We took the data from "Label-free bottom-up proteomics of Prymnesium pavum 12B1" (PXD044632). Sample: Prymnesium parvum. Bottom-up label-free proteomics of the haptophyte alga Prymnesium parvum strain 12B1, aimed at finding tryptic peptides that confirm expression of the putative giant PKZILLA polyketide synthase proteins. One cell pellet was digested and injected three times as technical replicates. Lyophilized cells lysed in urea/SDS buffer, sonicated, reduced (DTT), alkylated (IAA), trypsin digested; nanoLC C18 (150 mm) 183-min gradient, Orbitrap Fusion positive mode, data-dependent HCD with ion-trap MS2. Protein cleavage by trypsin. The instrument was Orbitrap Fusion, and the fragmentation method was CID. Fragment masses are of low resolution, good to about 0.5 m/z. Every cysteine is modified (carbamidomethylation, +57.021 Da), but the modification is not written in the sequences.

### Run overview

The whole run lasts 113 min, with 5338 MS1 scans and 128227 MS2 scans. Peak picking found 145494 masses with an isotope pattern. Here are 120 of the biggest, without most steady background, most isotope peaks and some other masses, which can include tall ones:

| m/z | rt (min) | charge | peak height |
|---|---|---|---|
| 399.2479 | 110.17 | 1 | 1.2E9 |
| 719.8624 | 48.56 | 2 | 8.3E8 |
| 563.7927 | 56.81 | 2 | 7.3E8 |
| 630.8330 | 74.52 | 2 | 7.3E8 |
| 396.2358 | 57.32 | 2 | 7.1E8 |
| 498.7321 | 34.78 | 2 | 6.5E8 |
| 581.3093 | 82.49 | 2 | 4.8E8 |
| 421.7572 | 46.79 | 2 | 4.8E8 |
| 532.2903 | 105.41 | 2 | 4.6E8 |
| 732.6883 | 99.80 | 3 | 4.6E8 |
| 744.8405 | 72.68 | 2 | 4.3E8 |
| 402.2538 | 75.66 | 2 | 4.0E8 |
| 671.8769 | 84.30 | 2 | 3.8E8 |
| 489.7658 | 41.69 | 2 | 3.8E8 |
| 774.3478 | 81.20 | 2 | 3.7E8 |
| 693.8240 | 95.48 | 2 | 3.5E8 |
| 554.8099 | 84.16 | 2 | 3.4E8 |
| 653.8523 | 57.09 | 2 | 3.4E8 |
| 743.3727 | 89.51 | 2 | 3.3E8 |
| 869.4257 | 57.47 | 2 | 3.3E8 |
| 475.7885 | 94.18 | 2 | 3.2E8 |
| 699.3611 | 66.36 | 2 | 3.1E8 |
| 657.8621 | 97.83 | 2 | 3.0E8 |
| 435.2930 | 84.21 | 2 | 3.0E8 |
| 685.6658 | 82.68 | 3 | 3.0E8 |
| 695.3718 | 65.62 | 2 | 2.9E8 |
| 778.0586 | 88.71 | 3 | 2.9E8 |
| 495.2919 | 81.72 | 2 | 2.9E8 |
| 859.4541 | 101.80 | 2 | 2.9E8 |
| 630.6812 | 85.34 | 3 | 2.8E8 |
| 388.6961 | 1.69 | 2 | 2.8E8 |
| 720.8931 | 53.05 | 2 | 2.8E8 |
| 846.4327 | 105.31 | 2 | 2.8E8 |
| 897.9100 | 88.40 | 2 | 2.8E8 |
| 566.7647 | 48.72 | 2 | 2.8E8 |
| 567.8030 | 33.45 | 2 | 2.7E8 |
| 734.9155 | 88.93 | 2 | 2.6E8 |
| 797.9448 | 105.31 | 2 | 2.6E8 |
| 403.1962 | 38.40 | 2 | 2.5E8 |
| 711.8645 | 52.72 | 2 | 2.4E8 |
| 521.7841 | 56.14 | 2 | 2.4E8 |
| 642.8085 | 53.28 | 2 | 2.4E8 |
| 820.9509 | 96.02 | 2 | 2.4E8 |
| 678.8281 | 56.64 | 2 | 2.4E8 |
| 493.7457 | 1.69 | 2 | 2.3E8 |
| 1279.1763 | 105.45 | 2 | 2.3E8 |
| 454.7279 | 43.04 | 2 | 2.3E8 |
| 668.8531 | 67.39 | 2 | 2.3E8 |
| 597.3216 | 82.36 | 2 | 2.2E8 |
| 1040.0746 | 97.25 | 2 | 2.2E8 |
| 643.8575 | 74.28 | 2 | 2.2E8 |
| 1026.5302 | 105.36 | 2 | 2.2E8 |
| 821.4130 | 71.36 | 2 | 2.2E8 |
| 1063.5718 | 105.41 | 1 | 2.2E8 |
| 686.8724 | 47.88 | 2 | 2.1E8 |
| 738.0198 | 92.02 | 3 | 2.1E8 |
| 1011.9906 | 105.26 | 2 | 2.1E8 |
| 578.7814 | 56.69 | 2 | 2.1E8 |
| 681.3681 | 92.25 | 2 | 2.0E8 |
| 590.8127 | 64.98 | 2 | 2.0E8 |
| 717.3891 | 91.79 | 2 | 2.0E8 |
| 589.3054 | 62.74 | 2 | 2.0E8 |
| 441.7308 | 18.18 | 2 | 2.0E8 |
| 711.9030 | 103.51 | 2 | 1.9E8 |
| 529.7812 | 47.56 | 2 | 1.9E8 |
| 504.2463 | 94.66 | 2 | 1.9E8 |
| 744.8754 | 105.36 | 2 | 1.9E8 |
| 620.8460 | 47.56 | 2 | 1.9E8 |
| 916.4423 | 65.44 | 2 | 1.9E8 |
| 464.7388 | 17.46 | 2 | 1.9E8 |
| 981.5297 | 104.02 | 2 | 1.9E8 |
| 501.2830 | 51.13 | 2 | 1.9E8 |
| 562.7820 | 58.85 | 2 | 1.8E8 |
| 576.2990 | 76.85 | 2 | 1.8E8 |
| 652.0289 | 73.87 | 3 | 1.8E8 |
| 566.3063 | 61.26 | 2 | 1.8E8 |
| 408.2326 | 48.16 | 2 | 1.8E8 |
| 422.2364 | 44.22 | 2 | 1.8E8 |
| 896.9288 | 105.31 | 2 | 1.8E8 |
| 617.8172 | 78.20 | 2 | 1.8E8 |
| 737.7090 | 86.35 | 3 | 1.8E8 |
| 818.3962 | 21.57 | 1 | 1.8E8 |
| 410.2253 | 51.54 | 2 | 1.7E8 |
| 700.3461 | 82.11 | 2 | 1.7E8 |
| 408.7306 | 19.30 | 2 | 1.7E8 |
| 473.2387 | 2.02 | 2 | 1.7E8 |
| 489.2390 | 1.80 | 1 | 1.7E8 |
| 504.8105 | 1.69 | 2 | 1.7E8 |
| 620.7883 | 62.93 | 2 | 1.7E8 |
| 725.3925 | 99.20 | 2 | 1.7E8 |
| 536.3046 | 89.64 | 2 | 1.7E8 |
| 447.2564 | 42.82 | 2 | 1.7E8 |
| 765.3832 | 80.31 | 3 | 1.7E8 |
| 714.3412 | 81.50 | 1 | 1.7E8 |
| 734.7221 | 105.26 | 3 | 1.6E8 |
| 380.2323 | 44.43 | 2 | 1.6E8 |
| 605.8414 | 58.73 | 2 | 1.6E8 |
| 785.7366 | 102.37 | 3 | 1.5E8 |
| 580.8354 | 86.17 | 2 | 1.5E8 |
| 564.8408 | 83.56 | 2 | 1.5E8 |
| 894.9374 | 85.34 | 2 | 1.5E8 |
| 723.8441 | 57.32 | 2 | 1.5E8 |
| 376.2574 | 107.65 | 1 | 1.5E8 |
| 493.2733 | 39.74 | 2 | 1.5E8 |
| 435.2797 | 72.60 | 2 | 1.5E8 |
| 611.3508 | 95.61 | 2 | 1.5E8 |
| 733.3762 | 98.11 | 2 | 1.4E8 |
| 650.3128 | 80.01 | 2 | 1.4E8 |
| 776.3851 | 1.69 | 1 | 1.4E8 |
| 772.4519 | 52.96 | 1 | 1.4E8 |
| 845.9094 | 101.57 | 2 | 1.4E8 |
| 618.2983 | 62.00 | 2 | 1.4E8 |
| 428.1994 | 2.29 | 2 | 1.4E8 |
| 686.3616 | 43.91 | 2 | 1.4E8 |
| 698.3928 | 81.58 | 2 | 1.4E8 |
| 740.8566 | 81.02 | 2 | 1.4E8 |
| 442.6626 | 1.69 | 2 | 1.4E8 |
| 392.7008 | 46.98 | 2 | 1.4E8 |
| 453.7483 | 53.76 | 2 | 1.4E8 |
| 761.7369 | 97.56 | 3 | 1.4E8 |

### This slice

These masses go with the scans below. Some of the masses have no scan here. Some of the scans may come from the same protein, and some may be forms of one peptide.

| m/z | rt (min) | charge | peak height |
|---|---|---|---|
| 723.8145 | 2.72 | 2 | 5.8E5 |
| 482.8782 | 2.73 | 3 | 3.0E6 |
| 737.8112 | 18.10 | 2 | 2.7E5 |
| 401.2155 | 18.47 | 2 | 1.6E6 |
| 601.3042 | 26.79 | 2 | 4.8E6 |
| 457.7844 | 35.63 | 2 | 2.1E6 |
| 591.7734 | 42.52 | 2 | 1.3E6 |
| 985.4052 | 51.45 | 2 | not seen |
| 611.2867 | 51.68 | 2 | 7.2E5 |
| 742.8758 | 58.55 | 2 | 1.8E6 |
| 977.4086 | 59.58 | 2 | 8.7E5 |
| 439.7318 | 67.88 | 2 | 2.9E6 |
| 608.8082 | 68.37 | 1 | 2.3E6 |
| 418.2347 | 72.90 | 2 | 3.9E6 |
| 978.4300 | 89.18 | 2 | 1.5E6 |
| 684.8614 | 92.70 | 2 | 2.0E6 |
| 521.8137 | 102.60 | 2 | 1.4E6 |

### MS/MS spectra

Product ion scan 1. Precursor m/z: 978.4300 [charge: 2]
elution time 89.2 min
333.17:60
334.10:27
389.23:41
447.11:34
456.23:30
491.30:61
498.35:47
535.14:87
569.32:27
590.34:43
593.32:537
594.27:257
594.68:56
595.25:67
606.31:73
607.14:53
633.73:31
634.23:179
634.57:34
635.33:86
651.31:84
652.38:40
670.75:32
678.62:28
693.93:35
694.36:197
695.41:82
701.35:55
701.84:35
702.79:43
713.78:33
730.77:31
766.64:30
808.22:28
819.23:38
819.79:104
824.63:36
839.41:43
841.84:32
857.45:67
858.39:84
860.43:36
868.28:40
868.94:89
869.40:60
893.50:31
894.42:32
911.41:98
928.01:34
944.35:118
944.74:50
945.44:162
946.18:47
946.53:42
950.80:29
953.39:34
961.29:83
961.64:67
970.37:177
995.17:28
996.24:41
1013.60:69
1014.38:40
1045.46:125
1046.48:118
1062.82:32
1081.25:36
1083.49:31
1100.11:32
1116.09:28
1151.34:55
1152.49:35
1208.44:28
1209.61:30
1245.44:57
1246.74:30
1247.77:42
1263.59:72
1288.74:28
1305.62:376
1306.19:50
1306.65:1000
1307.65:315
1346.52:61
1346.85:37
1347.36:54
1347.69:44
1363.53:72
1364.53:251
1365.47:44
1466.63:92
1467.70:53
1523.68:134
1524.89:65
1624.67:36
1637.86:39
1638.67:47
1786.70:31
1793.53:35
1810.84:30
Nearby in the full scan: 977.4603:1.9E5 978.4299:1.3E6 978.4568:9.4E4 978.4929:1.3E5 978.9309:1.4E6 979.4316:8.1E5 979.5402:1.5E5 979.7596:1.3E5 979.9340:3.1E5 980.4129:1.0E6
Best hit: GYVNGCPYTSYTPYWK 0.99
Assigned peaks:
mz,ion
333.17,y(2)
593.32,y(4)
694.36,y(5)
857.45,y(6)
944.35,y(7)
1045.46,y(8)
1305.62,y(10)
491.30,b(5)
651.31,b(6)
911.41,b(8)
1363.53,b(12)
839.41,y(6)-H2O
634.23,b(6)-NH3
894.42,b(8)-NH3
1245.44,b(11)-NH3
1346.52,b(12)-NH3
970.37,precursor-NH3^2
594.27,y(4) 13C
652.38,b(6) 13C
695.41,y(5) 13C

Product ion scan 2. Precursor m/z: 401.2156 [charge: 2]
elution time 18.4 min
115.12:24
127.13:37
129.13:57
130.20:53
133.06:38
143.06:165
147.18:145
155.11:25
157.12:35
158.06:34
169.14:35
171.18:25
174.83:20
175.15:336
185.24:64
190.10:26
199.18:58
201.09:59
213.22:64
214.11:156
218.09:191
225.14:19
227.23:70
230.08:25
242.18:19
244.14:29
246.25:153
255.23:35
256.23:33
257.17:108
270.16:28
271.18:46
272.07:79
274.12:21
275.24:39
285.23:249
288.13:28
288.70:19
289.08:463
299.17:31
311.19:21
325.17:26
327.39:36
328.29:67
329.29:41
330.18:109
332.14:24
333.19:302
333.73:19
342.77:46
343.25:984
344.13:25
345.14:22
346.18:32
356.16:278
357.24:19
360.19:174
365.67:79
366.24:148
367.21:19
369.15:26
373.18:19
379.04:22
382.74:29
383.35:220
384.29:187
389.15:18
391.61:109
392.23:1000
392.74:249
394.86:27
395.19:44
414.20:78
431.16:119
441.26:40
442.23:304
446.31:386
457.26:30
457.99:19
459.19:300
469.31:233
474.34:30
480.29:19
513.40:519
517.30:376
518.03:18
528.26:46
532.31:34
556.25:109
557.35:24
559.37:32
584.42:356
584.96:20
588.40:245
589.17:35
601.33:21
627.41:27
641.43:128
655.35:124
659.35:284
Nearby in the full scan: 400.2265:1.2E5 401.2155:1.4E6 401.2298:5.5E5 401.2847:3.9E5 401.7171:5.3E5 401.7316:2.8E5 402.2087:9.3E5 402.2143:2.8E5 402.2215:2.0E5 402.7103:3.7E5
Best hit: CGAAVPVK 0.99
Assigned peaks:
mz,ion
147.18,y(1)
246.25,y(2)
343.25,y(3)
442.23,y(4)
513.40,y(5)
257.17,y(5)^2
584.42,y(6)
641.43,y(7)
218.09,b(2)
289.08,b(3)
360.19,b(4)
459.19,b(5)
556.25,b(6)
655.35,b(7)
129.13,y(1)-H2O
271.18,b(3)-H2O
441.26,b(5)-H2O
133.06,a(1)
190.10,a(2)
392.23,precursor-H2O^2
557.35,b(6) 13C

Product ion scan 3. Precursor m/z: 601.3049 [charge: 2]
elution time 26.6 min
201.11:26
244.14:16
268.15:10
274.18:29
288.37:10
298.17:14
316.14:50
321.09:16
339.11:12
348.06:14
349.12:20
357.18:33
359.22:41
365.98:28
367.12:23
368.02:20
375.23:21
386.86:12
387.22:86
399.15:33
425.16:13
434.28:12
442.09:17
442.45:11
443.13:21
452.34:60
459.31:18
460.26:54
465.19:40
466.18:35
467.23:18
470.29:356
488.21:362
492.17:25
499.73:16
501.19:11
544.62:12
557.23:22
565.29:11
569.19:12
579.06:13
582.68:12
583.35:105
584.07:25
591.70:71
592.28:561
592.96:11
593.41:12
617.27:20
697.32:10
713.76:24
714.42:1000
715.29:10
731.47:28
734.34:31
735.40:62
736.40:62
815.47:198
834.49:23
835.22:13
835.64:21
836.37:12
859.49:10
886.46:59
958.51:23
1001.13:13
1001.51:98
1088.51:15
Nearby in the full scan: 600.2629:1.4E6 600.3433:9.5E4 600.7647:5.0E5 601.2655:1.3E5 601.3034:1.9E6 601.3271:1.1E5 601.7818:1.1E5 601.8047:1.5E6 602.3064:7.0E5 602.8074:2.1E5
Best hit: LSDATPSANTPK 0.99
Assigned peaks:
mz,ion
714.42,y(7)
815.47,y(8)
886.46,y(9)
1001.51,y(10)
201.11,b(2)
316.14,b(3)
387.22,b(4)
488.21,b(5)
958.51,b(10)
470.29,b(5)-H2O
359.22,a(4)
460.26,a(5)
592.28,precursor-H2O^2
715.29,y(7) 13C

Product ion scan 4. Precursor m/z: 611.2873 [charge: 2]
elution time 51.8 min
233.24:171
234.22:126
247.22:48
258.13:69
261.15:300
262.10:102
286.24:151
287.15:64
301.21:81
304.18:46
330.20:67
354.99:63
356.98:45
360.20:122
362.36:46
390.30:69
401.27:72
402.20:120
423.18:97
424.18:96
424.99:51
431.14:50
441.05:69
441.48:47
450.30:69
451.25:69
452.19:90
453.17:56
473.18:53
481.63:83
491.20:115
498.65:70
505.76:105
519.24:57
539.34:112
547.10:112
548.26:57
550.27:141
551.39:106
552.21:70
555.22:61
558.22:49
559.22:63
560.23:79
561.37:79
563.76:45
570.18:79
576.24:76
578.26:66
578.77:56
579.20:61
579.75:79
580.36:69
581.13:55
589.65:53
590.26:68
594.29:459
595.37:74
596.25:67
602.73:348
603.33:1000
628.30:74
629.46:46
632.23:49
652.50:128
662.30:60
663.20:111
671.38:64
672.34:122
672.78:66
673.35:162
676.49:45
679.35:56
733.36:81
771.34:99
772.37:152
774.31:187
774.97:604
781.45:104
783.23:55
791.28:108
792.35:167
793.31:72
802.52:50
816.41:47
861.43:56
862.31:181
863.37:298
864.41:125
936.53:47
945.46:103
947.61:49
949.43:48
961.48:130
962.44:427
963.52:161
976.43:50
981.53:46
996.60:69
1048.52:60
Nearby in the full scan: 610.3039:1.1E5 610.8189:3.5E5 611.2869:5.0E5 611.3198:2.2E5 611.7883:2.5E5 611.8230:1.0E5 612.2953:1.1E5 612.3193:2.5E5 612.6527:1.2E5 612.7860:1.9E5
Best hit: FLVAEDGEGER 0.99
Assigned peaks:
mz,ion
304.18,y(2)
547.10,y(5)
662.30,y(6)
791.28,y(7)
862.31,y(8)
961.48,y(9)
261.15,b(2)
360.20,b(3)
560.23,b(5)
861.43,b(8)
473.18,y(4)-NH3
774.31,y(7)-NH3
233.24,a(2)
602.73,precursor-H2O^2

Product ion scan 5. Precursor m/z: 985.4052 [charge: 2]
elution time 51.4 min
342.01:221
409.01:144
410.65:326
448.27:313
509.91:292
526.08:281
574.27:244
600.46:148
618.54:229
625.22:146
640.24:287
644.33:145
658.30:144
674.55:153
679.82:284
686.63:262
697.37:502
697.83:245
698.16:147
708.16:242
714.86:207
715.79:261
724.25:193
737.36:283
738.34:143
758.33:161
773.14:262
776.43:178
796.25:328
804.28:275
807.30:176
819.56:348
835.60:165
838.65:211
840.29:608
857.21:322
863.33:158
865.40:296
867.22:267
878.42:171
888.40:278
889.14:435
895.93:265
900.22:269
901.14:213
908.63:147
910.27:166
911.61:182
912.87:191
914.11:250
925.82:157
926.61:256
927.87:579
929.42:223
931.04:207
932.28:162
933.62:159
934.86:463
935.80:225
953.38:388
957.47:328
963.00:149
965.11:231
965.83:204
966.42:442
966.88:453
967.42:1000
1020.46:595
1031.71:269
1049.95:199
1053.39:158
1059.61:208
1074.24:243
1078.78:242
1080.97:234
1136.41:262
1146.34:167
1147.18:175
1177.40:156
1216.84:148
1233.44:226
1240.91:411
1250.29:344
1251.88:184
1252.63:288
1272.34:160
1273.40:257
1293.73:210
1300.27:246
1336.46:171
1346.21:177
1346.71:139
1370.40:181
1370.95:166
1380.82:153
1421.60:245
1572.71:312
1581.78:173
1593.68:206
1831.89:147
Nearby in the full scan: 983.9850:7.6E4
Best hit: M[Oxidation]YDPTLSSSDCPPPDGSK 0.90
Assigned peaks:
mz,ion
600.46,y(6)
697.37,y(7)
857.21,y(8)
1059.61,y(10)
1146.34,y(11)
1233.44,y(12)
1346.71,y(13)
773.14,y(15)^2
737.36,b(6)
1273.40,b(11)
1370.40,b(12)
738.34,b(6) 13C

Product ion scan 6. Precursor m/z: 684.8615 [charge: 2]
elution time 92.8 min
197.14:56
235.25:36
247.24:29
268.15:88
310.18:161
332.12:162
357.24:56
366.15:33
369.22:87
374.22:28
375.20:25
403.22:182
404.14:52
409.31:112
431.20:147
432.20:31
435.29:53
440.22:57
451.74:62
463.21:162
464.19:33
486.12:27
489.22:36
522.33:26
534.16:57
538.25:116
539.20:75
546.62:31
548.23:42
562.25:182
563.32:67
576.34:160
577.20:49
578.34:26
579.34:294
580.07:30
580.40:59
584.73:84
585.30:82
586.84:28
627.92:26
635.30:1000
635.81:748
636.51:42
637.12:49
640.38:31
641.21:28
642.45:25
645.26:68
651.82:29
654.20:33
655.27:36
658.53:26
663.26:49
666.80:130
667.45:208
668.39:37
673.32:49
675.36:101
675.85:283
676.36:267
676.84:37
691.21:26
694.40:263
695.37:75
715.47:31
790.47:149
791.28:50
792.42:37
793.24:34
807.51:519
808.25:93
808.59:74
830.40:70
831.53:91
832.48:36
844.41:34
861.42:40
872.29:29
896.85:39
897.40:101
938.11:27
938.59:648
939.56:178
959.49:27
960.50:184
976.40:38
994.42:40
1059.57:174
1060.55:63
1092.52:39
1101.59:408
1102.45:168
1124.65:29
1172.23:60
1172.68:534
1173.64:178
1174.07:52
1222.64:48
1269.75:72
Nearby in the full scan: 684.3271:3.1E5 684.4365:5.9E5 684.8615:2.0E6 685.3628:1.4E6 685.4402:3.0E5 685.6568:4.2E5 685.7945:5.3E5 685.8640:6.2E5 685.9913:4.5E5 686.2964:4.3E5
Best hit: VPAYMIDGLVYK 0.99
Assigned peaks:
mz,ion
310.18,y(2)
409.31,y(3)
522.33,y(4)
579.34,y(5)
694.40,y(6)
807.51,y(7)
938.59,y(8)
1101.59,y(9)
1172.68,y(10)
586.84,y(10)^2
1269.75,y(11)
635.30,y(11)^2
197.14,b(2)
268.15,b(3)
431.20,b(4)
562.25,b(5)
675.36,b(6)
960.50,b(9)
1059.57,b(10)
1222.64,b(11)
403.22,a(4)
790.47,b(7) or y(7)-NH3
675.85,precursor-H2O^2
432.20,b(4) 13C
563.32,b(5) 13C
695.37,y(6) 13C
939.56,y(8) 13C
1060.55,b(10) 13C
1102.45,y(9) 13C
1173.64,y(10) 13C

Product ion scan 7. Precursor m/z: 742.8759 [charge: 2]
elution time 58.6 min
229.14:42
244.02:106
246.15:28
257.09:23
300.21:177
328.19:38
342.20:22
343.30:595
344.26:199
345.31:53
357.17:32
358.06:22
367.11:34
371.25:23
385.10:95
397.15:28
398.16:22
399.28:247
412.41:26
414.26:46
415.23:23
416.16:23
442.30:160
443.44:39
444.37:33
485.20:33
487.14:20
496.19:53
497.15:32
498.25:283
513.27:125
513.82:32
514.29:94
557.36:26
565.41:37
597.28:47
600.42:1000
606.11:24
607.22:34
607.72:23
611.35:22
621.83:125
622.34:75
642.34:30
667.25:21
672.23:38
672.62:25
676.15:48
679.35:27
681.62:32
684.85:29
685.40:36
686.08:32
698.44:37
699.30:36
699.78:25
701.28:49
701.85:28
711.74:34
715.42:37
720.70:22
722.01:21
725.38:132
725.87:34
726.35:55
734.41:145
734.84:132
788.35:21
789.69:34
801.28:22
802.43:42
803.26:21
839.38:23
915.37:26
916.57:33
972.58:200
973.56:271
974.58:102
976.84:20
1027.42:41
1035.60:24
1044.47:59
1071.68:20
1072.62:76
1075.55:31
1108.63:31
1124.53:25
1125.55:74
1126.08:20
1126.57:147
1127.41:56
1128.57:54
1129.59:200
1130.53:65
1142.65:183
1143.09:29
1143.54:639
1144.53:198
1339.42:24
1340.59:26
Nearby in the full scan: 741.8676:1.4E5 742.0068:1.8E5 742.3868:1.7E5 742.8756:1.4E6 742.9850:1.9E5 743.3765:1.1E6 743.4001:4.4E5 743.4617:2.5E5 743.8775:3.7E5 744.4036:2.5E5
Against scan 2, the neutral mass is about 683.32 Da heavier. Shared peaks include scan 2's y(2), y(3) and y(4). Shifted by that mass: that scan's b(5) to 1142.65 (b(12) here).
Best hit: DQIGVGNCGAAVPVK 0.99
Assigned peaks:
mz,ion
246.15,y(2)
343.30,y(3)
442.30,y(4)
1071.68,y(11)
621.83,y(13)^2
244.02,b(2)
357.17,b(3)
414.26,b(4)
1142.65,b(12)
229.14,y(2)-NH3
397.15,b(4)-NH3
667.25,b(7)-NH3
1124.53,b(12)-H2O
1125.55,b(12)-NH3
485.20,a(5)
513.27,b(5) or y(5)
972.58,y(10) or b(10)
734.84,precursor-NH3^2
443.44,y(4) 13C

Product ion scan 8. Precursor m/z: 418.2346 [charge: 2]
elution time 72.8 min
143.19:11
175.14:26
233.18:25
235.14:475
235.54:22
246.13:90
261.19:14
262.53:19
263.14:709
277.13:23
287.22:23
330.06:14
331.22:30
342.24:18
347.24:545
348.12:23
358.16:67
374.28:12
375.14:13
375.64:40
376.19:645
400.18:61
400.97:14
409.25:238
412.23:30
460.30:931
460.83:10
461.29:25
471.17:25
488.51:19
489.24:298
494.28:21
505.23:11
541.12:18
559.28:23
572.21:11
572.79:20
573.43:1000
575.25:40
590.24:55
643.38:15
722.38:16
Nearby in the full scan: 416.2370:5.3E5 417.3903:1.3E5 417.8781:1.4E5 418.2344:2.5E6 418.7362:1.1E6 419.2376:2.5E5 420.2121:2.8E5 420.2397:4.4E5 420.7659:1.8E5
Best hit: FLIDTAR 0.65; FLDITAR 0.10
These differ by one swap of neighbours.
Assigned peaks under the best match:
mz,ion
175.14,y(1)
246.13,y(2)
347.24,y(3)
575.25,y(5)
489.24,b(4)
590.24,b(5)
471.17,b(4)-H2O
233.18,a(2)
409.25,precursor-H2O^2

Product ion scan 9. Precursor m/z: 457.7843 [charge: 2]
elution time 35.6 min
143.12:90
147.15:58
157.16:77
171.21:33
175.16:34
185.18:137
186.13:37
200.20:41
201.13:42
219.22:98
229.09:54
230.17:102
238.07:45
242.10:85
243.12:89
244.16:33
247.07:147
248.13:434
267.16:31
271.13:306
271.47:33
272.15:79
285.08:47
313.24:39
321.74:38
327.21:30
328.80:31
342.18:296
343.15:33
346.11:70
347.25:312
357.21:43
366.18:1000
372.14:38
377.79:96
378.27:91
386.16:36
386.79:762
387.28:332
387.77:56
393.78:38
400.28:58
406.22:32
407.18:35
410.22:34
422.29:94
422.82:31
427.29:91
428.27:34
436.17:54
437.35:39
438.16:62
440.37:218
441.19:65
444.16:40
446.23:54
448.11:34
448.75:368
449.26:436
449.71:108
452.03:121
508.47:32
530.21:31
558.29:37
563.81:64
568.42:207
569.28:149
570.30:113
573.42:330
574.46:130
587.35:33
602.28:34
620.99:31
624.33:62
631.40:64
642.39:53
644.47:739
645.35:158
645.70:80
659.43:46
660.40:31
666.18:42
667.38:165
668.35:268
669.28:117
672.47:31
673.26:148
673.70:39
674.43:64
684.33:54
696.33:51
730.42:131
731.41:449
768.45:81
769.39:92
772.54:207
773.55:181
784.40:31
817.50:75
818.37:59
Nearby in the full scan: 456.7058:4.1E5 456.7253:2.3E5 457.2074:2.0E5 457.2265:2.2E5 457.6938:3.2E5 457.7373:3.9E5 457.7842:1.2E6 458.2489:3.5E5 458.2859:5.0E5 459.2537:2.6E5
Best hit: AAQAILVTK 0.99
Assigned peaks:
mz,ion
147.15,y(1)
248.13,y(2)
347.25,y(3)
573.42,y(5)
644.47,y(6)
772.54,y(7)
386.79,y(7)^2
422.29,y(8)^2
143.12,b(2)
271.13,b(3)
342.18,b(4)
568.42,b(6)
667.38,b(7)
768.45,b(8)
230.17,y(2)-H2O
243.12,a(3)
427.29,a(5)
449.26,precursor-H2O^2
574.46,y(5) 13C
645.35,y(6) 13C

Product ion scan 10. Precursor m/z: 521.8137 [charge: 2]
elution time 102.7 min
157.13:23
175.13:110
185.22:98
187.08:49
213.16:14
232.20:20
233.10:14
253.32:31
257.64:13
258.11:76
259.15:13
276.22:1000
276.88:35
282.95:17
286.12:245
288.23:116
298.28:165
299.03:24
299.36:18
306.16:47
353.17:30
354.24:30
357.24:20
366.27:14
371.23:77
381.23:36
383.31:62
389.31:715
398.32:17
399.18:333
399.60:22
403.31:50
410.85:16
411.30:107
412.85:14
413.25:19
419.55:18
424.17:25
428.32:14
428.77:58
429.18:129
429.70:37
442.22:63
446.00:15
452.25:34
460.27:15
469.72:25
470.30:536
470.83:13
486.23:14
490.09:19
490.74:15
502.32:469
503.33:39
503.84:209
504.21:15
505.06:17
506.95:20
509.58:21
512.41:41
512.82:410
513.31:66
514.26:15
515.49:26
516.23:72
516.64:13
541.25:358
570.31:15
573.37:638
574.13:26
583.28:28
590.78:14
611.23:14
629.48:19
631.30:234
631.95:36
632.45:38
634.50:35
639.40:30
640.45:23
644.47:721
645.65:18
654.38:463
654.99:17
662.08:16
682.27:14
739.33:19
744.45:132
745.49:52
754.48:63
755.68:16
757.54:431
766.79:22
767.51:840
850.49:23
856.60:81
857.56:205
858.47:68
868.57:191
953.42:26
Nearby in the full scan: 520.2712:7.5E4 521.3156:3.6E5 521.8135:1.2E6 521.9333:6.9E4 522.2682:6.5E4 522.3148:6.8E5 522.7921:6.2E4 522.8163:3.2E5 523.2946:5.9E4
Best hit: ADVLAALLTR 0.99
Assigned peaks:
mz,ion
175.13,y(1)
276.22,y(2)
389.31,y(3)
502.32,y(4)
573.37,y(5)
644.47,y(6)
757.54,y(7)
856.60,y(8)
429.18,y(8)^2
187.08,b(2)
286.12,b(3)
399.18,b(4)
470.30,b(5)
541.25,b(6)
654.38,b(7)
767.51,b(8)
868.57,b(9)
157.13,y(1)-H2O
381.23,b(4)-H2O
452.25,b(5)-H2O
850.49,b(9)-H2O
512.82,precursor-H2O^2
503.33,y(4) 13C
645.65,y(6) 13C

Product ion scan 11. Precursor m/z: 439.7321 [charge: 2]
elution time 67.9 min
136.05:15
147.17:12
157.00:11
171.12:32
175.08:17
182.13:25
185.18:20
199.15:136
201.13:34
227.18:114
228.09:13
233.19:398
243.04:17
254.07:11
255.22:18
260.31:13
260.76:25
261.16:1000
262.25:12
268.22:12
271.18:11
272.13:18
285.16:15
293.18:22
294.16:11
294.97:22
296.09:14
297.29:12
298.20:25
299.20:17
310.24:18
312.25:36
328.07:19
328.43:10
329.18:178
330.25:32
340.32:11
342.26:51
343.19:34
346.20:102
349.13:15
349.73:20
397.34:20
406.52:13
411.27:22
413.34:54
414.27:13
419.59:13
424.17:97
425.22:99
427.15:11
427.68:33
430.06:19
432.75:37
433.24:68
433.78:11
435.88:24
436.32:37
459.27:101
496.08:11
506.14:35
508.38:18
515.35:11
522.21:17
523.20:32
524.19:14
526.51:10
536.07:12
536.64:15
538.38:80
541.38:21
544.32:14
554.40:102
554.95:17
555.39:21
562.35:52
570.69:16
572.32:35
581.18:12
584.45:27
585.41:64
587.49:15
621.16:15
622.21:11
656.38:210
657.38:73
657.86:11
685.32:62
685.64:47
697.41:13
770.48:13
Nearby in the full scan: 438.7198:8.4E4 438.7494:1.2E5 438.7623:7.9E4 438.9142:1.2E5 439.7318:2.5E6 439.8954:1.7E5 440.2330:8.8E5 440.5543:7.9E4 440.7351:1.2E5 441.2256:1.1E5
Best hit: not identified

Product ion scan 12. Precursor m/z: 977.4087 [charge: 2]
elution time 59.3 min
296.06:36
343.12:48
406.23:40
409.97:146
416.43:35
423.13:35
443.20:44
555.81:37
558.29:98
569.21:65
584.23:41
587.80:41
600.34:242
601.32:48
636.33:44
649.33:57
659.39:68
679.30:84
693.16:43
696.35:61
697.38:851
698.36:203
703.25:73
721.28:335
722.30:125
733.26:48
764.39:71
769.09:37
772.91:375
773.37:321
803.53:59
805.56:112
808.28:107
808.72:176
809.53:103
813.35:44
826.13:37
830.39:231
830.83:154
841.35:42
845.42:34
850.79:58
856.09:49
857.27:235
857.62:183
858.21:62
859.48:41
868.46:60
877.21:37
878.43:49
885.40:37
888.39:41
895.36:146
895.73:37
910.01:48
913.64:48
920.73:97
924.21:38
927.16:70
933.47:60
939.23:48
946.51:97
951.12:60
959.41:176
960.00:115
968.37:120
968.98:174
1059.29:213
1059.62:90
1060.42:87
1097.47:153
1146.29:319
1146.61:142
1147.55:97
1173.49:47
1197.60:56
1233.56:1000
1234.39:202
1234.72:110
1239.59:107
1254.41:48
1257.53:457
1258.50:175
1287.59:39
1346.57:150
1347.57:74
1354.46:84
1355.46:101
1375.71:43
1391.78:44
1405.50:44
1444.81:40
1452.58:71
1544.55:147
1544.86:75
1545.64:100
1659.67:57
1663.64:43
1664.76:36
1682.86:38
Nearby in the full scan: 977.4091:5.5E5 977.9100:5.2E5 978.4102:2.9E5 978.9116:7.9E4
Compared with scan 5, the neutral mass is about 15.99 Da lighter. Recurring here: that scan's y(6), y(7), y(8), y(10), y(11), y(12), y(13) and y(15)^2. Shifted by that mass: that scan's b(6) to 721.28, b(11) to 1257.53, b(12) to 1354.46.
Best hit: MYDPTLSSSDCPPPDGSK 0.99
Assigned peaks:
mz,ion
406.23,y(4)
600.34,y(6)
697.38,y(7)
857.27,y(8)
1059.29,y(10)
1146.29,y(11)
1233.56,y(12)
1346.57,y(13)
1544.55,y(15)
772.91,y(15)^2
1659.67,y(16)
830.39,y(16)^2
409.97,b(3)
721.28,b(6)
808.28,b(7)
895.36,b(8)
1097.47,b(10)
1257.53,b(11)
1354.46,b(12)
1663.64,b(15)
679.30,y(7)-H2O
703.25,b(6)-H2O
1239.59,b(11)-H2O
968.37,precursor-H2O^2
601.32,y(6) 13C
698.36,y(7) 13C
722.30,b(6) 13C
1234.39,y(12) 13C
1258.50,b(11) 13C
1347.57,y(13) 13C
1664.76,b(15) 13C

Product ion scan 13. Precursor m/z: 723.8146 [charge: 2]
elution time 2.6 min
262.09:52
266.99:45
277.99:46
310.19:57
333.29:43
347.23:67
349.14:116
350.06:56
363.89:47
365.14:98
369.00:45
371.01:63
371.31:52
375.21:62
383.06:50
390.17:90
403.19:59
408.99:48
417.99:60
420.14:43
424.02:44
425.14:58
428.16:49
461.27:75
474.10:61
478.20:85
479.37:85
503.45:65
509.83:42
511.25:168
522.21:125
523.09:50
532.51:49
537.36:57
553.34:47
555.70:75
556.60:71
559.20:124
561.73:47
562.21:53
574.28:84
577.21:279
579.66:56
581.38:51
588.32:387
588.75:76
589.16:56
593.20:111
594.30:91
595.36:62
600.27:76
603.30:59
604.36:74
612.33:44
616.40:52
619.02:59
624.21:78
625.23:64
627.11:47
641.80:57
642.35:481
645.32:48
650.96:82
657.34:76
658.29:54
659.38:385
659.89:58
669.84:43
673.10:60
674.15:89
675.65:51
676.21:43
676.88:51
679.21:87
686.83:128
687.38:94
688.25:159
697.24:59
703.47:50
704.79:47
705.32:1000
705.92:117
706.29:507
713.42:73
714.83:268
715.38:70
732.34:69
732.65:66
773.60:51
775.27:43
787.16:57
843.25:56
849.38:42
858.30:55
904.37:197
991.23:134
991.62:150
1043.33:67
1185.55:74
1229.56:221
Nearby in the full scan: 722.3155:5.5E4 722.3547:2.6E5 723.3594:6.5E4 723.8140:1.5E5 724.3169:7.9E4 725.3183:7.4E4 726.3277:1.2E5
Best hit: TCGHSGDQTVGEAK 0.99
Assigned peaks:
mz,ion
347.23,y(3)
604.36,y(6)
732.34,y(7)
904.37,y(9)
991.62,y(10)
1185.55,y(12)
593.20,y(12)^2
262.09,b(2)
600.27,b(6)
843.25,b(8)
1043.33,b(10)
522.21,b(10)^2
1229.56,b(12)
650.96,b(13)^2
697.24,b(7)-H2O
428.16,a(4)
714.83,precursor-H2O^2

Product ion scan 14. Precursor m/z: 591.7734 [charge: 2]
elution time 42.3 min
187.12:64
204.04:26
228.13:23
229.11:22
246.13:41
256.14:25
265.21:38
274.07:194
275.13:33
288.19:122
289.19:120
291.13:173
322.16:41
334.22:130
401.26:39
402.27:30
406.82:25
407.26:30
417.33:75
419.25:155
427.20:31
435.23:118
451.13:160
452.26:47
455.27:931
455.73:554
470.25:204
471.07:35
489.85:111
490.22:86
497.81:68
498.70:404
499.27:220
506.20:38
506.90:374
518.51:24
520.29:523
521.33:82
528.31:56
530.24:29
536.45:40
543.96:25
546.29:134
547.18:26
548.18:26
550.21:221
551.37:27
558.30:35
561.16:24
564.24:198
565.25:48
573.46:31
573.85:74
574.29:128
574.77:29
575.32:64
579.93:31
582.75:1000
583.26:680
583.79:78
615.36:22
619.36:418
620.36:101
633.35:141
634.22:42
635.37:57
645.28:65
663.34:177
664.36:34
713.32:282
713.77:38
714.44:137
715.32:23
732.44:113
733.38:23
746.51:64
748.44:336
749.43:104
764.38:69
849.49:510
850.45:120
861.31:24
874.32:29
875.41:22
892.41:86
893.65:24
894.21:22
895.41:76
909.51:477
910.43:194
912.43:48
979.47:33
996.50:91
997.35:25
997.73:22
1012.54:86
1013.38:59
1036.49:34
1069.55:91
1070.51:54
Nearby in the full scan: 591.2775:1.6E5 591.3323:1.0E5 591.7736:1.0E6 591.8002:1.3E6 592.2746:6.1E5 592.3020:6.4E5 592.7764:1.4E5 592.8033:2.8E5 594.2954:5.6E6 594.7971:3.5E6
Best hit: unidentified

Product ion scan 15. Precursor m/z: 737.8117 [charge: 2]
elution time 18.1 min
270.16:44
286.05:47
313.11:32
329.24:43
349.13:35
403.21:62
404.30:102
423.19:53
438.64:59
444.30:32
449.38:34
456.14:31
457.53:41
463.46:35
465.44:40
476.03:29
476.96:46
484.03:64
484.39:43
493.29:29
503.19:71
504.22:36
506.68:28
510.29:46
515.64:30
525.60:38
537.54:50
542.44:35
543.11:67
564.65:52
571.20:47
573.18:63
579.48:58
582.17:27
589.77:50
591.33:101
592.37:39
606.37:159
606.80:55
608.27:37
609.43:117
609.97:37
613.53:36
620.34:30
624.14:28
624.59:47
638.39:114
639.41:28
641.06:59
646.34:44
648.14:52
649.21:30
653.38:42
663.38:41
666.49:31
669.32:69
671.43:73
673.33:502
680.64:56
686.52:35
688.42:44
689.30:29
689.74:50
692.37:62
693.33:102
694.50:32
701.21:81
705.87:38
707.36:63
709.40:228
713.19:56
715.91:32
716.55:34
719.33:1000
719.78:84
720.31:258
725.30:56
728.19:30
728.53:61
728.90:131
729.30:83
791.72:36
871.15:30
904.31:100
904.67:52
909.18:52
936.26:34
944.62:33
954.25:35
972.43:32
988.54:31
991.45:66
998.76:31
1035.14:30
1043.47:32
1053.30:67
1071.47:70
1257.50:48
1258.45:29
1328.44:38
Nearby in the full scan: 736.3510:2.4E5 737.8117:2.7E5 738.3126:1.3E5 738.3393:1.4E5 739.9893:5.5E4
Relative to scan 13, the neutral mass is about 27.99 Da heavier. Shared peaks include scan 13's y(9) and y(10). Shifted by that mass: scan 13's b(8) to 871.15, b(10) to 1071.47, b(12) to 1257.50.
Best hit: [Formyl]-TCGHSGDQTVGEAK 0.90
Assigned peaks:
mz,ion
404.30,y(4)
503.19,y(5)
904.31,y(9)
991.45,y(10)
673.33,y(13)^2
484.03,b(4)
571.20,b(5)
871.15,b(8)
972.43,b(9)
1071.47,b(10)
1257.50,b(12)
954.25,b(9)-H2O
1053.30,b(10)-H2O
456.14,a(4)
543.11,a(5)
728.90,precursor-H2O^2
1258.45,b(12) 13C

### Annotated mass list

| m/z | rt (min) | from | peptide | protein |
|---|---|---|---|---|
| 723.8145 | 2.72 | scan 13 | TCGHSGDQTVGEAK | Uncharacterized protein (A0AB34ICS9) |
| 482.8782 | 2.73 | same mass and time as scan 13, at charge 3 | TCGHSGDQTVGEAK | Uncharacterized protein (A0AB34ICS9) |
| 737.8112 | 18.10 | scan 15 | [Formyl]-TCGHSGDQTVGEAK | Uncharacterized protein (A0AB34ICS9) |
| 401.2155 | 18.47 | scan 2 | CGAAVPVK | Uncharacterized protein (A0AB34ICS9) |
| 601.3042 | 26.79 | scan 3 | LSDATPSANTPK | Uncharacterized protein (A0AB34ICS9) |
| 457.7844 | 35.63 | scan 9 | AAQAILVTK | Uncharacterized protein (A0AB34K264) |
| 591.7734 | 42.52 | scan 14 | unknown | - |
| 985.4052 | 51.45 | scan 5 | M[Oxidation]YDPTLSSSDCPPPDGSK | Uncharacterized protein (A0AB34ICS9) |
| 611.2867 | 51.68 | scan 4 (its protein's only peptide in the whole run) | FLVAEDGEGER | N-acetyltransferase domain-containing protein (A0AB34JSV1) (rests on one peptide) |
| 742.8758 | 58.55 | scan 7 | DQIGVGNCGAAVPVK | Uncharacterized protein (A0AB34ICS9) |
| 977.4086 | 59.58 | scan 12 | MYDPTLSSSDCPPPDGSK | Uncharacterized protein (A0AB34ICS9) |
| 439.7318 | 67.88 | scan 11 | unknown | - |
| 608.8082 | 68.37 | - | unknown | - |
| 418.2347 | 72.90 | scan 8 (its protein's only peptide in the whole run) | FLIDTAR (uncertain) | Glucanase (A0AB34IIB1), if the peptide is right (rests on one peptide) |
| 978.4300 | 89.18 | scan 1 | GYVNGCPYTSYTPYWK | Uncharacterized protein (A0AB34ICS9) |
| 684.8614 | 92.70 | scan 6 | VPAYMIDGLVYK | Uncharacterized protein (A0AB34K264) |
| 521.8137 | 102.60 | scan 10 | ADVLAALLTR | Uncharacterized protein (A0AB34ICS9) |

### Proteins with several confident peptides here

- Scans 1, 2, 3, 5, 7, 10, 12, 13 and 15: 7 peptides of Uncharacterized protein (AB1Y20_016539, A0AB34ICS9). These scans cover residues 222-255, 395-408, 422-436, 458-469 and 2824-2833 of its 2930 residues.
- Scans 6 and 9: 2 peptides of Uncharacterized protein (AB1Y20_015871, A0AB34K264). These scans cover residues 211-219 and 227-238 of its 335 residues.